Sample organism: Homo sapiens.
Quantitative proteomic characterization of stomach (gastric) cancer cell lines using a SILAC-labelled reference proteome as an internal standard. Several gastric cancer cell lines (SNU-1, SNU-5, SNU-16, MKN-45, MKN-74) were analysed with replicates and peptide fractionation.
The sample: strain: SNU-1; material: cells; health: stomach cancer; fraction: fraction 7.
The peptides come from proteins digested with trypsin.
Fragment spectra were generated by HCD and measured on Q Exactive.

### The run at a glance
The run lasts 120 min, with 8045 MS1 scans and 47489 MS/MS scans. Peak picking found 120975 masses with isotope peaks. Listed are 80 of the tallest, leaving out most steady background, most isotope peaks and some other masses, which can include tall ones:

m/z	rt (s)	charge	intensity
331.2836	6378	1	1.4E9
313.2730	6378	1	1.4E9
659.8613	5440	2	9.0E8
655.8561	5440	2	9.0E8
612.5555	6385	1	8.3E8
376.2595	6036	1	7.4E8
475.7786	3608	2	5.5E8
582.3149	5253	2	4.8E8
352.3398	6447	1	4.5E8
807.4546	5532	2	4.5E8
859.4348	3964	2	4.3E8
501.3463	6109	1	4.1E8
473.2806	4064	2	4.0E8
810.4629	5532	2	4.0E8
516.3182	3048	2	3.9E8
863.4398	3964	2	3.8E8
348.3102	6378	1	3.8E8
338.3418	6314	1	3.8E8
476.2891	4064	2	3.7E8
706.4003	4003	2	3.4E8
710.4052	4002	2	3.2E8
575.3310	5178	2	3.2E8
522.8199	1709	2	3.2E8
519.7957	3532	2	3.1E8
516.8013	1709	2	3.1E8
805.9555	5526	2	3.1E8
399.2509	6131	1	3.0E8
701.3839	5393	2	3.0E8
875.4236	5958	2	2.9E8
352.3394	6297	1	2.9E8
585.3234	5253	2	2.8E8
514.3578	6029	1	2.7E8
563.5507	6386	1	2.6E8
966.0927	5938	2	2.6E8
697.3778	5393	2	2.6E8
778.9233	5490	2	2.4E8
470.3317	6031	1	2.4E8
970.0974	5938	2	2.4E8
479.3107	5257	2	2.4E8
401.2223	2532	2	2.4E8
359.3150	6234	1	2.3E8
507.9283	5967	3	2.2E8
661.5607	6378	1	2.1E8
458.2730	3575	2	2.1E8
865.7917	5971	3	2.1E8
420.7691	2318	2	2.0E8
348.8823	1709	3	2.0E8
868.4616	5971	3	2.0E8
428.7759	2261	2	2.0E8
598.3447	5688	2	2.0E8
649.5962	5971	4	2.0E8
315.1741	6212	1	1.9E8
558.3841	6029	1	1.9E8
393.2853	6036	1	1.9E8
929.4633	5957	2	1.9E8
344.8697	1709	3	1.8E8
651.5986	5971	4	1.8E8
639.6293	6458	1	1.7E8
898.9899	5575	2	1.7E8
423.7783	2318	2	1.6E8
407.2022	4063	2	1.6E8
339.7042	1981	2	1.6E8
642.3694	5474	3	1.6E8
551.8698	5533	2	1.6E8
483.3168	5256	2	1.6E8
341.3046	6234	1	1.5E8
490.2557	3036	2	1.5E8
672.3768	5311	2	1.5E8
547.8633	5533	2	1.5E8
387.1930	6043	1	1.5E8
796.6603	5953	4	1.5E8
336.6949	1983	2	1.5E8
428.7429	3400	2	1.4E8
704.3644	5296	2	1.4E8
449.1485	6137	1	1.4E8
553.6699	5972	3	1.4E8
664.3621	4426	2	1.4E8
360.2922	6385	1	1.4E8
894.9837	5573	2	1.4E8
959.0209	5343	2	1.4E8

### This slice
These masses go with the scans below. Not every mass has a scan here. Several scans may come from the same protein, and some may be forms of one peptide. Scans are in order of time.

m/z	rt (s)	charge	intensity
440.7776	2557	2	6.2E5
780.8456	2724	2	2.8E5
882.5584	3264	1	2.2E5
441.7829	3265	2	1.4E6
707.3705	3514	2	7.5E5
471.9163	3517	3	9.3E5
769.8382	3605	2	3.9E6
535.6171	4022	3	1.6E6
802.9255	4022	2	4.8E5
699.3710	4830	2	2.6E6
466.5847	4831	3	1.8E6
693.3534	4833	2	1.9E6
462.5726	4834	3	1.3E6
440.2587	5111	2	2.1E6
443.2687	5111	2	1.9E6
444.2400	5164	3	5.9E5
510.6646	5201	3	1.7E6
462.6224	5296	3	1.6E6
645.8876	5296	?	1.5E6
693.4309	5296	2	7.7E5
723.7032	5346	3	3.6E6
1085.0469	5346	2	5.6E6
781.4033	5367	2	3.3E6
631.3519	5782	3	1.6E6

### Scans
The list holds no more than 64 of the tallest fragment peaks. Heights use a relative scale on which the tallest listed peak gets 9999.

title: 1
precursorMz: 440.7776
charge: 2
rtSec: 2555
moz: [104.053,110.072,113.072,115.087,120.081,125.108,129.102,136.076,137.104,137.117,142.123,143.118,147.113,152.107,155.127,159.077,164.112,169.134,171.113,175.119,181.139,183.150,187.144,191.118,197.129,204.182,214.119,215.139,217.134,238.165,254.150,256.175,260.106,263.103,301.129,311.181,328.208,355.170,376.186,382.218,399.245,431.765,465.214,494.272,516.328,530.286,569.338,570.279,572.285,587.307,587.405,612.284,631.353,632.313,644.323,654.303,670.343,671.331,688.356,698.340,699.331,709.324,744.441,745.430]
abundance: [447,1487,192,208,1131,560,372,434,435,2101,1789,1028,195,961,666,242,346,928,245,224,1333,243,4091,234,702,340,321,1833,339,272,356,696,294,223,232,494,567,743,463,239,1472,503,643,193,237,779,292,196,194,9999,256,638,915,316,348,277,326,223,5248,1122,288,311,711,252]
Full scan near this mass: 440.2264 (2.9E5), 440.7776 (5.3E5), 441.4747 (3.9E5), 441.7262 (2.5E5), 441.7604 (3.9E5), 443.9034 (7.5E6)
Candidates, best first:
1. K[+8.0142]IDFLTK[+8.0142] | 80%
Protein: Prefoldin subunit 5 (PFDN5, Q99471), if the peptide is right
Fragment annotation:
m/z 120.08: F immonium
m/z 137.12: y1-H2O+
m/z 155.13: y1+
m/z 238.17: y2-H2O+
m/z 256.18: y2+
m/z 516.33: y4+
m/z 631.35: y5+
m/z 744.44: y6+

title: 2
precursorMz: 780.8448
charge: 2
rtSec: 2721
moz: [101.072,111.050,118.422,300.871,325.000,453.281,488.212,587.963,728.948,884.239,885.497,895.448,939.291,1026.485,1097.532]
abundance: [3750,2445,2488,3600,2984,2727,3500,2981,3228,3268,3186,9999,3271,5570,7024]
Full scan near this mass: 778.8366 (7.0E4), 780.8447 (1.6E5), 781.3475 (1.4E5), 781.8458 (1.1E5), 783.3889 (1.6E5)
Candidates, best first:
1. MGQM[+15.9949]AMGGAMGINNR[+6.0201] | 40%
2. M[+15.9949]GQMAMGGAMGINNR[+6.0201] | 20%
Protein: Non-POU domain-containing octamer-binding protein (NONO, Q15233), if the peptide is right
Fragment annotation, assuming the first:
m/z 101.07: Q immonium
m/z 895.45: y9+
m/z 1026.49: y10+
m/z 1097.53: y11+

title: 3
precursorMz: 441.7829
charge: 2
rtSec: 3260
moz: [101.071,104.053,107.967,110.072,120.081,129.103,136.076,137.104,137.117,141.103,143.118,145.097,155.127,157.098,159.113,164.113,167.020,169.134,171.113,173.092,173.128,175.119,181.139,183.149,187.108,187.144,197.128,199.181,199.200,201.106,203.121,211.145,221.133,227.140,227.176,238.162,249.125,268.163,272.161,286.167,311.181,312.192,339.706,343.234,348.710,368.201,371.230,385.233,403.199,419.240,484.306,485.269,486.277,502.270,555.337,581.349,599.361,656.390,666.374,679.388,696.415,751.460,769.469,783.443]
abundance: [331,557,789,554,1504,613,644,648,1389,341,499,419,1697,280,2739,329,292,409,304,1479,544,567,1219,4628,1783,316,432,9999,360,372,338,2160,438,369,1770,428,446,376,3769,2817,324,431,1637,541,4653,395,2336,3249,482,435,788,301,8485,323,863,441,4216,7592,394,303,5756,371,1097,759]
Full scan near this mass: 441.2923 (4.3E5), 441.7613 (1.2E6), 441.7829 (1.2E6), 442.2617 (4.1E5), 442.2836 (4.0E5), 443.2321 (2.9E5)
Candidates, best first:
1. LITAVVMK[+8.0142] | 99%
Protein: Protein transport protein Sec31A (SEC31A, O94979)
Fragment annotation:
m/z 104.05: M immonium
m/z 137.12: y1-H2O+
m/z 155.13: y1+
m/z 199.18: a2+
m/z 227.18: b2+
m/z 272.16: int(TAV)
m/z 286.17: y2+
m/z 371.23: int(TAVV)
m/z 385.23: y3+
m/z 484.31: y4+
m/z 555.34: y5+
m/z 656.39: y6+
m/z 751.46: y7-H2O+
m/z 769.47: y7+

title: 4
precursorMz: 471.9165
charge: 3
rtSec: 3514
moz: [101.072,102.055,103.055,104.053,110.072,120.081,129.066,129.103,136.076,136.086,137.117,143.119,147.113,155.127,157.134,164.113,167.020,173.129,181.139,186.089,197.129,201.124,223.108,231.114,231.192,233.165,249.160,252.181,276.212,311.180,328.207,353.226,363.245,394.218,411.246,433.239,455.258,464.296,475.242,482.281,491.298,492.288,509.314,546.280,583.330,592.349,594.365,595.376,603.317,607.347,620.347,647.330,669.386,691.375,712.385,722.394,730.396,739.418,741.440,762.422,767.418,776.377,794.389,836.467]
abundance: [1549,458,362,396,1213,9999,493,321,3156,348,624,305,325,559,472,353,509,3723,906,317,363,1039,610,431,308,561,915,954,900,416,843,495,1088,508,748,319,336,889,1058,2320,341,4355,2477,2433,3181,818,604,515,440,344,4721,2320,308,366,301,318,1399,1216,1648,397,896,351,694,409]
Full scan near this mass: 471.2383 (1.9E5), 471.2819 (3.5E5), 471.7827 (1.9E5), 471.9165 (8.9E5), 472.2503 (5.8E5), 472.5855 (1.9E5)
Candidates, best first:
1. R[+6.0201]ISEQFTAM[+15.9949]FR[+6.0201] | 99%
Protein: Tubulin beta-4B chain (TUBB4B, P68371) (or a close relative)
Fragment annotation:
m/z 101.07: Q immonium
m/z 102.06: E immonium
m/z 104.05: M immonium
m/z 120.08: F immonium
m/z 164.11: y1-NH3+
m/z 173.13: int(IS-CO)
m/z 181.14: y1+
m/z 201.12: int(IS)
m/z 276.21: b2+
m/z 311.18: y2-NH3+
m/z 328.21: y2+
m/z 363.25: b3+
m/z 411.25: y3-CH4SO+
m/z 464.30: a4+
m/z 475.24: y3+
m/z 482.28: y4-CH4SO+
m/z 492.29: b4+
m/z 546.28: y4+
m/z 583.33: y5-CH4SO+
m/z 592.35: a5+
m/z 603.32: b5-NH3+
m/z 620.35: b5+
m/z 647.33: y5+
m/z 730.40: y6-CH4SO+
m/z 739.42: a6+
m/z 767.42: b6+
m/z 794.39: y6+

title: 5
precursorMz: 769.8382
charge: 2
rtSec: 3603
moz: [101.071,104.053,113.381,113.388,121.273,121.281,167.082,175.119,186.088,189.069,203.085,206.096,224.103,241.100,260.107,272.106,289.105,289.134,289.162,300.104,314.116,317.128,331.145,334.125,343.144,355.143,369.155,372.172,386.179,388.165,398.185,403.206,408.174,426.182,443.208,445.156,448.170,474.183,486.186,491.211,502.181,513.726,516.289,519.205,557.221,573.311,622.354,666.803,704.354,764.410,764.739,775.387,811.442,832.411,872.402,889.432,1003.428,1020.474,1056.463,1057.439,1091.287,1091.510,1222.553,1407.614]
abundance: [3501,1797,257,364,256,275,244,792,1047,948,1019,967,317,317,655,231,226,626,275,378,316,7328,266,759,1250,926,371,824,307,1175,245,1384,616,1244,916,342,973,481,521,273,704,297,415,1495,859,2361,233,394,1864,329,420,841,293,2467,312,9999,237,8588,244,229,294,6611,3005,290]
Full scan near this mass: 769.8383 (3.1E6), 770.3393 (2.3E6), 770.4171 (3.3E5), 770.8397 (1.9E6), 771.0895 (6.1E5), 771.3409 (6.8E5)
Candidates, best first:
1. MGQMAMGGAMGINNR | 99%
Protein: Non-POU domain-containing octamer-binding protein (NONO, Q15233)
Fragment annotation:
m/z 101.07: Q immonium
m/z 104.05: M immonium
m/z 175.12: y1+
m/z 186.09: int(GQ)
m/z 189.07: b2+
m/z 203.09: int(MA)
m/z 260.11: int(QM)
m/z 289.13: a3+
m/z 289.16: y2+
m/z 300.10: b3-NH3+
m/z 317.13: b3+
m/z 331.15: int(QMA)
m/z 334.13: int(MAM)
m/z 386.18: y3-NH3+
m/z 388.17: int(GQMA)
m/z 403.21: y3+
m/z 448.17: b4+
m/z 491.21: a5+
m/z 502.18: b5-NH3+
m/z 516.29: y4+
m/z 519.21: b5+
m/z 573.31: y5+
m/z 704.35: y6+
m/z 775.39: y7+
m/z 832.41: y8+
m/z 872.40: y9-NH3+
m/z 889.43: y9+
m/z 1020.47: y10+
m/z 1091.51: y11+
m/z 1222.55: y12+

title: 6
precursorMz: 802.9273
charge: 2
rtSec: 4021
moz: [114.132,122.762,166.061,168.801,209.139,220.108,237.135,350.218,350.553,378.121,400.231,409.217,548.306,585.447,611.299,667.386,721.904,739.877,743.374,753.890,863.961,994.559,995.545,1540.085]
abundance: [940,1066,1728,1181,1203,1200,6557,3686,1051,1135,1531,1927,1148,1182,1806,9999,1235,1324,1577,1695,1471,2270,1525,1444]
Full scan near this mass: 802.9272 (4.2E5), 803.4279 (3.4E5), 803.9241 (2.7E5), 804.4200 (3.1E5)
Candidates, best first:
1. VHLM[+15.9949]NPMVPGLTGSK[+8.0142] | 75%
Protein: Tyrosine--tRNA ligase, cytoplasmic (YARS1, P54577), if the peptide is right
Fragment annotation:
m/z 209.14: a2+
m/z 237.14: b2+
m/z 350.22: b3+
m/z 400.23: y4+
m/z 611.30: b5+
m/z 667.39: y7+
m/z 994.56: y10+

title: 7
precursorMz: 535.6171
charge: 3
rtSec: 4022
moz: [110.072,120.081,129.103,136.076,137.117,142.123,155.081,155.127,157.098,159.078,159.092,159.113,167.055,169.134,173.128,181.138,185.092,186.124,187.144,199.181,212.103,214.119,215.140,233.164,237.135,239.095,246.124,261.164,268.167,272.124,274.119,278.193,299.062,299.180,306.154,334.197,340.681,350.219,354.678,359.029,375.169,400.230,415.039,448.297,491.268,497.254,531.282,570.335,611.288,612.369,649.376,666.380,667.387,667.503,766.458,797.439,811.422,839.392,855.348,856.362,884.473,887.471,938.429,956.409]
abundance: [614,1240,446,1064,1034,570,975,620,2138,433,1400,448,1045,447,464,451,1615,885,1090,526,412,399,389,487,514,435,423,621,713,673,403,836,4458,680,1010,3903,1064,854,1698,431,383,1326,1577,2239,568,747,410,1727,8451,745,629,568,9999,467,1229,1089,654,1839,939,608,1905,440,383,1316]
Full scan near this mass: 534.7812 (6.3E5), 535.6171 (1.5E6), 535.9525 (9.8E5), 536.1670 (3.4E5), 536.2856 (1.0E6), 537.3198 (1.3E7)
Candidates, best first:
1. VHLM[+15.9949]NPMVPGLTGSK[+8.0142] | 99%
Protein: Tyrosine--tRNA ligase, cytoplasmic (YARS1, P54577)
Fragment annotation:
m/z 110.07: H immonium
m/z 137.12: y1-H2O+
m/z 155.08: int(PG)
m/z 155.13: y1+
m/z 159.08: int(TG)
m/z 187.14: int(LT-CO)
m/z 212.10: int(NP)
m/z 215.14: int(LT)
m/z 237.14: b2+
m/z 268.17: int(PGL)
m/z 299.18: y3+
m/z 306.15: b5++
m/z 334.20: y7++
m/z 350.22: b3+
m/z 354.68: b6++
m/z 375.17: int(LM[+15.9949]N)
m/z 400.23: y4+
m/z 497.25: b4+
m/z 570.34: y6+
m/z 649.38: y7-H2O+
m/z 667.39: y7+
m/z 766.46: y8+
m/z 839.39: b7+

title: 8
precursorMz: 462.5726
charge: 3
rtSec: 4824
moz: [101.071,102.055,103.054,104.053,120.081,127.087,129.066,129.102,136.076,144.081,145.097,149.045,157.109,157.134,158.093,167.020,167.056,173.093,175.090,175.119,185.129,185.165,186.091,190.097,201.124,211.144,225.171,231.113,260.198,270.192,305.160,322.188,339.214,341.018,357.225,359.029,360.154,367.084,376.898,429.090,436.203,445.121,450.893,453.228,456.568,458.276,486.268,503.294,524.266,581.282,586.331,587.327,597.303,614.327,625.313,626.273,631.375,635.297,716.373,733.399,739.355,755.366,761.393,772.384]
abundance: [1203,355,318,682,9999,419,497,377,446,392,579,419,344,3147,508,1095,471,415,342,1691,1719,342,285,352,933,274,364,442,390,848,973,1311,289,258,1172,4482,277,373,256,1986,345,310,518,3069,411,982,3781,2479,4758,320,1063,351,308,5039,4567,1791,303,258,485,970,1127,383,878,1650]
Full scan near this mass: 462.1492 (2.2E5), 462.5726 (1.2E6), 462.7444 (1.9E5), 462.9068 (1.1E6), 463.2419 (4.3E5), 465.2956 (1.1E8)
Candidates, best first:
1. RISEQFTAMFR | 99%
Protein: Tubulin beta-4B chain (TUBB4B, P68371) (or a close relative)
Fragment annotation:
m/z 101.07: Q immonium
m/z 102.06: E immonium
m/z 104.05: M immonium
m/z 120.08: F immonium
m/z 127.09: b2-NH3++
m/z 145.10: int(TA-CO)
m/z 157.11: y1-H2O+
m/z 158.09: y1-NH3+
m/z 173.09: int(TA)
m/z 175.12: y1+
m/z 201.12: int(IS)
m/z 270.19: b2+
m/z 305.16: y2-NH3+
m/z 322.19: y2+
m/z 339.21: b3-H2O+
m/z 357.23: b3+
m/z 436.20: y3-NH3+
m/z 453.23: y3+
m/z 456.57: prec-H2O+++
m/z 458.28: a4+
m/z 486.27: b4+
m/z 524.27: y4+
m/z 586.33: a5+
m/z 597.30: b5-NH3+
m/z 614.33: b5+
m/z 625.31: y5+
m/z 733.40: a6+
m/z 761.39: b6+
m/z 772.38: y6+

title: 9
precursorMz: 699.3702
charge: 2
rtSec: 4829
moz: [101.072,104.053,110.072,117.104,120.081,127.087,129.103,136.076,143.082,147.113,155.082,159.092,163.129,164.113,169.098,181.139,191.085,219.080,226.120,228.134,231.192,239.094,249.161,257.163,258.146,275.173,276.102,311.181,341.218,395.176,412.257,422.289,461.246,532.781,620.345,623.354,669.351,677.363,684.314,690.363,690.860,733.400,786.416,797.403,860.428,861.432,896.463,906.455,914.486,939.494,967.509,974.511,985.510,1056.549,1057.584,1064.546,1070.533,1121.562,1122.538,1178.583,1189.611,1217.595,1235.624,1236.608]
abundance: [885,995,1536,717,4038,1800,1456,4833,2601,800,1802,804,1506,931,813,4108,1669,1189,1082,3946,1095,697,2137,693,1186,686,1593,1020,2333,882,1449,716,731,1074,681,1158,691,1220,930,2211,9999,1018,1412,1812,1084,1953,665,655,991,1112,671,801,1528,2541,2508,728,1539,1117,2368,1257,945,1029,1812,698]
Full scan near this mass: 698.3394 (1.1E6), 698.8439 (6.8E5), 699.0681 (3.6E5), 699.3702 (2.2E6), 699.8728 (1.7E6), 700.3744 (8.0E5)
Candidates, best first:
1. R[+6.0201]ISEQFTAMFR[+6.0201] | 90%
Protein: Tubulin beta-4B chain (TUBB4B, P68371) (or a close relative)
Fragment annotation:
m/z 101.07: Q immonium
m/z 104.05: M immonium
m/z 120.08: F immonium
m/z 163.13: y1-H2O+
m/z 164.11: y1-NH3+
m/z 181.14: y1+
m/z 311.18: y2-NH3+
m/z 461.25: b8-H2O++
m/z 620.35: b5+
m/z 690.36: prec-H2O++
m/z 690.86: prec-NH3++
m/z 906.46: y7+
m/z 939.49: b8+
m/z 1070.53: b9+
m/z 1122.54: y9+
m/z 1189.61: a10+
m/z 1217.60: b10+
m/z 1235.62: y10+

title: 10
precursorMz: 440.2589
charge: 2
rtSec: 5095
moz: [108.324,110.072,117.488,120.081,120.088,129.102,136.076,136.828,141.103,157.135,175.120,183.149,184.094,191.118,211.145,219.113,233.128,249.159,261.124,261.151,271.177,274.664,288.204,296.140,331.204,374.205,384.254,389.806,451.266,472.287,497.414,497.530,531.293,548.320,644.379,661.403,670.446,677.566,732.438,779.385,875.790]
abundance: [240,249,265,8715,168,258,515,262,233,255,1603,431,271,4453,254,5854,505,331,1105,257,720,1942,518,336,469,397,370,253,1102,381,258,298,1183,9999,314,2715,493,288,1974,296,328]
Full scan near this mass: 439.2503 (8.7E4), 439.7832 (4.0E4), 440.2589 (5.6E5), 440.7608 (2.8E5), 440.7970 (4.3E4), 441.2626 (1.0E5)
Candidates, best first:
1. FALPYIR | 99%
Protein: Uroporphyrinogen decarboxylase (UROD, P06132)
Fragment annotation:
m/z 120.08: F immonium
m/z 136.08: Y immonium
m/z 175.12: y1+
m/z 183.15: int(LP-CO)
m/z 191.12: a2+
m/z 211.15: int(LP)
m/z 219.11: b2+
m/z 233.13: int(PY-CO)
m/z 261.12: int(PY)
m/z 271.18: y2-NH3+
m/z 274.66: y4++
m/z 288.20: y2+
m/z 331.20: y5++
m/z 374.21: int(LPY)
m/z 451.27: y3+
m/z 531.29: y4-NH3+
m/z 548.32: y4+
m/z 644.38: y5-NH3+
m/z 661.40: y5+
m/z 732.44: y6+

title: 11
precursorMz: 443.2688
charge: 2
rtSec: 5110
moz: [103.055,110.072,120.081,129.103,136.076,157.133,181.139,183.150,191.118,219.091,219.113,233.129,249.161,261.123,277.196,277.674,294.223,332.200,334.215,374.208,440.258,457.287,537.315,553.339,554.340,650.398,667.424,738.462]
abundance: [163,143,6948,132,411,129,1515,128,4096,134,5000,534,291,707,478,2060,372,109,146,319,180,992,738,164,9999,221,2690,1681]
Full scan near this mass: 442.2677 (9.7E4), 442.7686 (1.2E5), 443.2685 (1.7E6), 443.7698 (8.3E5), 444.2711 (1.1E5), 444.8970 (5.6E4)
Compared with scan 10, this peptide measures about 6.02 Da heavier. Recurring here: that scan's b2+. Shifted by that mass, divided by the ion's charge: that scan's y1+ to 181.14, y2+ to 294.22, y3+ to 457.29, y4+ to 554.34, y4++ to 277.67.
Candidates, best first:
1. FALPYIR[+6.0201] | 99%
Protein: Uroporphyrinogen decarboxylase (UROD, P06132)
Fragment annotation:
m/z 120.08: F immonium
m/z 136.08: Y immonium
m/z 181.14: y1+
m/z 191.12: a2+
m/z 219.11: b2+
m/z 233.13: int(PY-CO)
m/z 261.12: int(PY)
m/z 277.20: y2-NH3+
m/z 277.67: y4++
m/z 294.22: y2+
m/z 332.20: b3+
m/z 334.22: y5++
m/z 374.21: int(LPY)
m/z 440.26: y3-NH3+
m/z 457.29: y3+
m/z 537.32: y4-NH3+
m/z 554.34: y4+
m/z 650.40: y5-NH3+
m/z 667.42: y5+
m/z 738.46: y6+

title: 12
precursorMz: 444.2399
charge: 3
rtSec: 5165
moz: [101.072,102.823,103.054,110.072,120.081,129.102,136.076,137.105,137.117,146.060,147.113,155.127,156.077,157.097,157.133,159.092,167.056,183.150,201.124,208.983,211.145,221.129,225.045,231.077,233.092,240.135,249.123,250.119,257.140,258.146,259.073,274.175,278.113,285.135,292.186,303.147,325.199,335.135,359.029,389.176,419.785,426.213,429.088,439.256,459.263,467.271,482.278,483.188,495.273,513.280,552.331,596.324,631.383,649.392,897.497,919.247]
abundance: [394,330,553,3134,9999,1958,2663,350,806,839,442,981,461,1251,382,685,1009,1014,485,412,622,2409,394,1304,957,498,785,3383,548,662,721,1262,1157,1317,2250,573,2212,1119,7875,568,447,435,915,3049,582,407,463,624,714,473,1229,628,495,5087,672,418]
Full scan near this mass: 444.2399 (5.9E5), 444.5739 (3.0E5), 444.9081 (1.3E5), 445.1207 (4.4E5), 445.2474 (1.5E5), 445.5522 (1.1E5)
Candidates, best first:
1. NYGVTFPIFHK[+8.0142] | 99%
Protein: Probable glutathione peroxidase 8 (GPX8, Q8TED1)
Fragment annotation:
m/z 110.07: H immonium
m/z 120.08: F immonium
m/z 129.10: int(GV-CO)
m/z 136.08: Y immonium
m/z 137.12: y1-H2O+
m/z 155.13: y1+
m/z 157.10: int(GV)
m/z 183.15: int(PI-CO)
m/z 201.12: int(VT)
m/z 211.15: int(PI)
m/z 221.13: int(TF-CO)
m/z 240.14: int(GVT-H2O)
m/z 249.12: int(TF)
m/z 250.12: a2+
m/z 257.14: int(FH-CO)
m/z 258.15: int(GVT)
m/z 274.18: y2-H2O+
m/z 278.11: b2+
m/z 285.14: int(FH)
m/z 292.19: y2+
m/z 325.20: y5++
m/z 335.14: b3+
m/z 439.26: y3+
m/z 459.26: int(TFPI)
m/z 495.27: int(PIFH)
m/z 649.39: y5+

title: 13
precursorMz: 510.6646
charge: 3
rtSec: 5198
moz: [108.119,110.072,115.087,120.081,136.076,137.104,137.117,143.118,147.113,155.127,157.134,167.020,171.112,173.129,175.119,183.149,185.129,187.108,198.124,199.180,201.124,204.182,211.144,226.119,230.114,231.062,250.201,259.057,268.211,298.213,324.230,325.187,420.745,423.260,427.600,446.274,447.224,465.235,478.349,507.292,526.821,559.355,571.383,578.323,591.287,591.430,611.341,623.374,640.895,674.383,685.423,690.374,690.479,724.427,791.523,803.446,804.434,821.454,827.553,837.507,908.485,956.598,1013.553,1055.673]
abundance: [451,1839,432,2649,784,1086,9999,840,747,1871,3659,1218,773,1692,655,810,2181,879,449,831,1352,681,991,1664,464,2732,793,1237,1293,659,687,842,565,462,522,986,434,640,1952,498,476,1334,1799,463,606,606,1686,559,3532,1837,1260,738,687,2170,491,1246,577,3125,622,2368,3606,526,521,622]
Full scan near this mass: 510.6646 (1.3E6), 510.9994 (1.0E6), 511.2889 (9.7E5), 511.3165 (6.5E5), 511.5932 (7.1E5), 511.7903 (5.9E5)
Candidates, best first:
1. K[+8.0142]LPQVEHVLPLLK[+8.0142] | 99%
Protein: Exosome RNA helicase MTR4 (MTREX, P42285)
Fragment annotation:
m/z 110.07: H immonium
m/z 137.12: y1-H2O+
m/z 155.13: y1+
m/z 250.20: b2+
m/z 268.21: y2+
m/z 420.75: b7++
m/z 427.60: y11+++
m/z 478.35: y4+
m/z 526.82: b9++
m/z 591.43: y5+
m/z 623.37: b11-NH3++
m/z 640.90: y11++
m/z 827.55: y7+
m/z 956.60: y8+
m/z 1055.67: y9+

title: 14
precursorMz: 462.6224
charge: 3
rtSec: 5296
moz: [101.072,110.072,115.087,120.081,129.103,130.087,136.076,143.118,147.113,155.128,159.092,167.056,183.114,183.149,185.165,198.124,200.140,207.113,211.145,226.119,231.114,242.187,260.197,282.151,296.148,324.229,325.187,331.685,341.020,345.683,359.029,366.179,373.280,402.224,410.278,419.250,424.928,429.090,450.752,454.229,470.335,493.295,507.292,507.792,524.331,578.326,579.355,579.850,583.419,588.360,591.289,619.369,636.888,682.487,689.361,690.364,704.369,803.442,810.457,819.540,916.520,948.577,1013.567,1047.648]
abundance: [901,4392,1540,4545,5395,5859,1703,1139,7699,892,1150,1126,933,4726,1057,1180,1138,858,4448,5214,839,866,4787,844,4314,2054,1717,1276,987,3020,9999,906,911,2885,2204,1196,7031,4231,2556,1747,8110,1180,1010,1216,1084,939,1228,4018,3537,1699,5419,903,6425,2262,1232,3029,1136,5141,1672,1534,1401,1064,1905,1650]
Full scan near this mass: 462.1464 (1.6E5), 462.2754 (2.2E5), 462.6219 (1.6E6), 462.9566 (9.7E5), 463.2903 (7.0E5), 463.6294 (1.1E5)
Candidates, best first:
1. LPQVEHVLPLLK | 99%
Protein: Exosome RNA helicase MTR4 (MTREX, P42285)
Fragment annotation:
m/z 101.07: Q immonium
m/z 110.07: H immonium
m/z 129.10: y1-H2O+
m/z 130.09: y1-NH3+
m/z 147.11: y1+
m/z 183.15: a2+
m/z 198.12: int(PQ-CO)
m/z 211.15: b2+
m/z 226.12: int(PQ)
m/z 242.19: y2-H2O+
m/z 260.20: y2+
m/z 324.23: int(LPL)
m/z 325.19: int(PQV)
m/z 366.18: int(VEH)
m/z 373.28: y3+
m/z 402.22: b7++
m/z 410.28: y7++
m/z 424.93: y11+++
m/z 454.23: int(PQVE)
m/z 470.34: y4+
m/z 507.29: b9++
m/z 507.79: b9++ 13C
m/z 524.33: y9++
m/z 579.36: y10-H2O++
m/z 579.85: y10-NH3++
m/z 583.42: y5+
m/z 588.36: y10++
m/z 591.29: int(PQVEH)
m/z 636.89: y11++
m/z 682.49: y6+
m/z 704.37: b6+
m/z 803.44: b7+
m/z 819.54: y7+
m/z 916.52: b8+
m/z 948.58: y8+
m/z 1013.57: b9+
m/z 1047.65: y9+

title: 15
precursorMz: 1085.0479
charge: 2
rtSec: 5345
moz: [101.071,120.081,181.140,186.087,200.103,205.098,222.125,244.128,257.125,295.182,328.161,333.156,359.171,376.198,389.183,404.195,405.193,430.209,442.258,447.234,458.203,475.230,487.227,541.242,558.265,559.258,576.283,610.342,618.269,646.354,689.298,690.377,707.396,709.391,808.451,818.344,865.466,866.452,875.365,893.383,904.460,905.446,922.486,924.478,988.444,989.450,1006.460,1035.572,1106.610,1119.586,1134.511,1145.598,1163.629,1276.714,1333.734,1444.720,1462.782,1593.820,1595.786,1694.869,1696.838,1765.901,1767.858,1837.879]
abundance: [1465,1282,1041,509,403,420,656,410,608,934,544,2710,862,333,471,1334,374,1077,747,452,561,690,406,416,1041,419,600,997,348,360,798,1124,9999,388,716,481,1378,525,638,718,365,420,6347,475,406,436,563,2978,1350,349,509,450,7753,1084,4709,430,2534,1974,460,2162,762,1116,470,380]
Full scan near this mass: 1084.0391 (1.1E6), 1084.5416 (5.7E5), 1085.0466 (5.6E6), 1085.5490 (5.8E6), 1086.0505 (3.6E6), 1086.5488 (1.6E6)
Candidates, best first:
1. FGQAATMEGIGAIGGTPPAFNR[+6.0201] | 99%
Protein: Non-POU domain-containing octamer-binding protein (NONO, Q15233)
Fragment annotation:
m/z 101.07: Q immonium
m/z 120.08: F immonium
m/z 181.14: y1+
m/z 186.09: int(GQ)
m/z 200.10: int(QA)
m/z 205.10: b2+
m/z 244.13: int(AAT)
m/z 257.13: int(GQA)
m/z 295.18: y2+
m/z 328.16: int(GQAA)
m/z 333.16: b3+
m/z 376.20: a4+
m/z 404.20: b4+
m/z 430.21: int(PAFN)
m/z 447.23: a5+
m/z 458.20: b5-NH3+
m/z 475.23: b5+
m/z 558.27: b6-H2O+
m/z 559.26: b6-NH3+
m/z 576.28: b6+
m/z 610.34: y5+
m/z 707.40: y6+
m/z 808.45: y7+
m/z 865.47: y8+
m/z 893.38: b9+
m/z 922.49: y9+
m/z 989.45: b10-NH3+
m/z 1006.46: b10+
m/z 1035.57: y10+
m/z 1106.61: y11+
m/z 1163.63: y12+
m/z 1276.71: y13+
m/z 1333.73: y14+
m/z 1462.78: y15+
m/z 1593.82: y16+
m/z 1694.87: y17+
m/z 1765.90: y18+

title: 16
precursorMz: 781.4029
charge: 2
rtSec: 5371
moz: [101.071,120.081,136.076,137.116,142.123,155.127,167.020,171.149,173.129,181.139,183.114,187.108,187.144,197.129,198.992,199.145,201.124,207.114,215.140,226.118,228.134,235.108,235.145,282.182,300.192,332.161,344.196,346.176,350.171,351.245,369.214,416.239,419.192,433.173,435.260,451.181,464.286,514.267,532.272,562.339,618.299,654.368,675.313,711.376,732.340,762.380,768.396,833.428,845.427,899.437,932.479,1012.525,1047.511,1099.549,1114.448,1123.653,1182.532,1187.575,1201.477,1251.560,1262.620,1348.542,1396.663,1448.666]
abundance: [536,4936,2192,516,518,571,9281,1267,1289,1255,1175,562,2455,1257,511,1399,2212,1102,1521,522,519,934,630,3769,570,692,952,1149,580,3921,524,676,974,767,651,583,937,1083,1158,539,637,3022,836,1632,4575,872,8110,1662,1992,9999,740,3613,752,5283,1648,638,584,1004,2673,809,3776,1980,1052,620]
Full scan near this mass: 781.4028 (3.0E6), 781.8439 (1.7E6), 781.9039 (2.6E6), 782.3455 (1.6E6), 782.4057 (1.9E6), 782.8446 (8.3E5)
Candidates, best first:
1. ISVYSIMGGSTDGLR[+6.0201] | 99%
Protein: Protein transport protein Sec31A (SEC31A, O94979)
Fragment annotation:
m/z 136.08: Y immonium
m/z 173.13: a2+
m/z 181.14: y1+
m/z 183.11: b2-H2O+
m/z 187.11: int(SV)
m/z 201.12: b2+
m/z 282.18: b3-H2O+
m/z 300.19: b3+
m/z 332.16: int(SVY-H2O)
m/z 350.17: int(SVY)
m/z 351.25: y3+
m/z 532.27: b5-H2O+
m/z 711.38: y7+
m/z 768.40: y8+
m/z 833.43: b8-H2O+
m/z 899.44: y9+
m/z 1012.53: y10+
m/z 1099.55: y11+
m/z 1262.62: y12+

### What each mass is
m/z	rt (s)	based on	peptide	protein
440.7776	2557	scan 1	K[+8.0142]IDFLTK[+8.0142] (uncertain)	PFDN5, if the peptide is right
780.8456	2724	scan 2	MGQM[+15.9949]AMGGAMGINNR[+6.0201] (only a guess)	NONO, if the peptide is right
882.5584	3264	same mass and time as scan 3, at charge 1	LITAVVMK[+8.0142]	SEC31A
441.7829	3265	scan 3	LITAVVMK[+8.0142]	SEC31A
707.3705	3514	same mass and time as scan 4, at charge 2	R[+6.0201]ISEQFTAM[+15.9949]FR[+6.0201]	TUBB4B (or a close relative)
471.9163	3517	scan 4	R[+6.0201]ISEQFTAM[+15.9949]FR[+6.0201]	TUBB4B (or a close relative)
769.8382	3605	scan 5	MGQMAMGGAMGINNR	NONO
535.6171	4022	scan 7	VHLM[+15.9949]NPMVPGLTGSK[+8.0142]	YARS1
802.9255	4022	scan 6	VHLM[+15.9949]NPMVPGLTGSK[+8.0142] (uncertain)	YARS1, if the peptide is right
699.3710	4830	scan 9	R[+6.0201]ISEQFTAMFR[+6.0201]	TUBB4B (or a close relative)
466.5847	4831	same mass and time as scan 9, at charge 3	R[+6.0201]ISEQFTAMFR[+6.0201]	TUBB4B (or a close relative)
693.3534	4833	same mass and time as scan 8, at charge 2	RISEQFTAMFR	TUBB4B (or a close relative)
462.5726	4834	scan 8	RISEQFTAMFR	TUBB4B (or a close relative)
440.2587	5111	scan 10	FALPYIR	UROD
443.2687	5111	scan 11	FALPYIR[+6.0201]	UROD
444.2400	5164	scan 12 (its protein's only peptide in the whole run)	NYGVTFPIFHK[+8.0142]	GPX8 (rests on one peptide)
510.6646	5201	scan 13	K[+8.0142]LPQVEHVLPLLK[+8.0142]	MTREX
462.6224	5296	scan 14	LPQVEHVLPLLK	MTREX
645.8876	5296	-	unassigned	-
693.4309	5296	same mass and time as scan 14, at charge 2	LPQVEHVLPLLK	MTREX
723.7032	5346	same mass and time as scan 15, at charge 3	FGQAATMEGIGAIGGTPPAFNR[+6.0201]	NONO
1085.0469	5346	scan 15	FGQAATMEGIGAIGGTPPAFNR[+6.0201]	NONO
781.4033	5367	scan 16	ISVYSIMGGSTDGLR[+6.0201]	SEC31A
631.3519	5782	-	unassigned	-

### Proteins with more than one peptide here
- Scans 3 and 16: 2 peptides of Protein transport protein Sec31A (SEC31A, O94979). These scans cover residues 328-342 and 628-635 of its 1220 residues.
- Scans 5 and 15: 2 peptides of Non-POU domain-containing octamer-binding protein (NONO, Q15233). These scans cover residues 384-398 and 435-456 of its 471 residues. Scan 2 may belong here too.
- Scans 13 and 14: 2 peptides of Exosome RNA helicase MTR4 (MTREX, P42285). These scans cover residues 437-449 of its 1042 residues.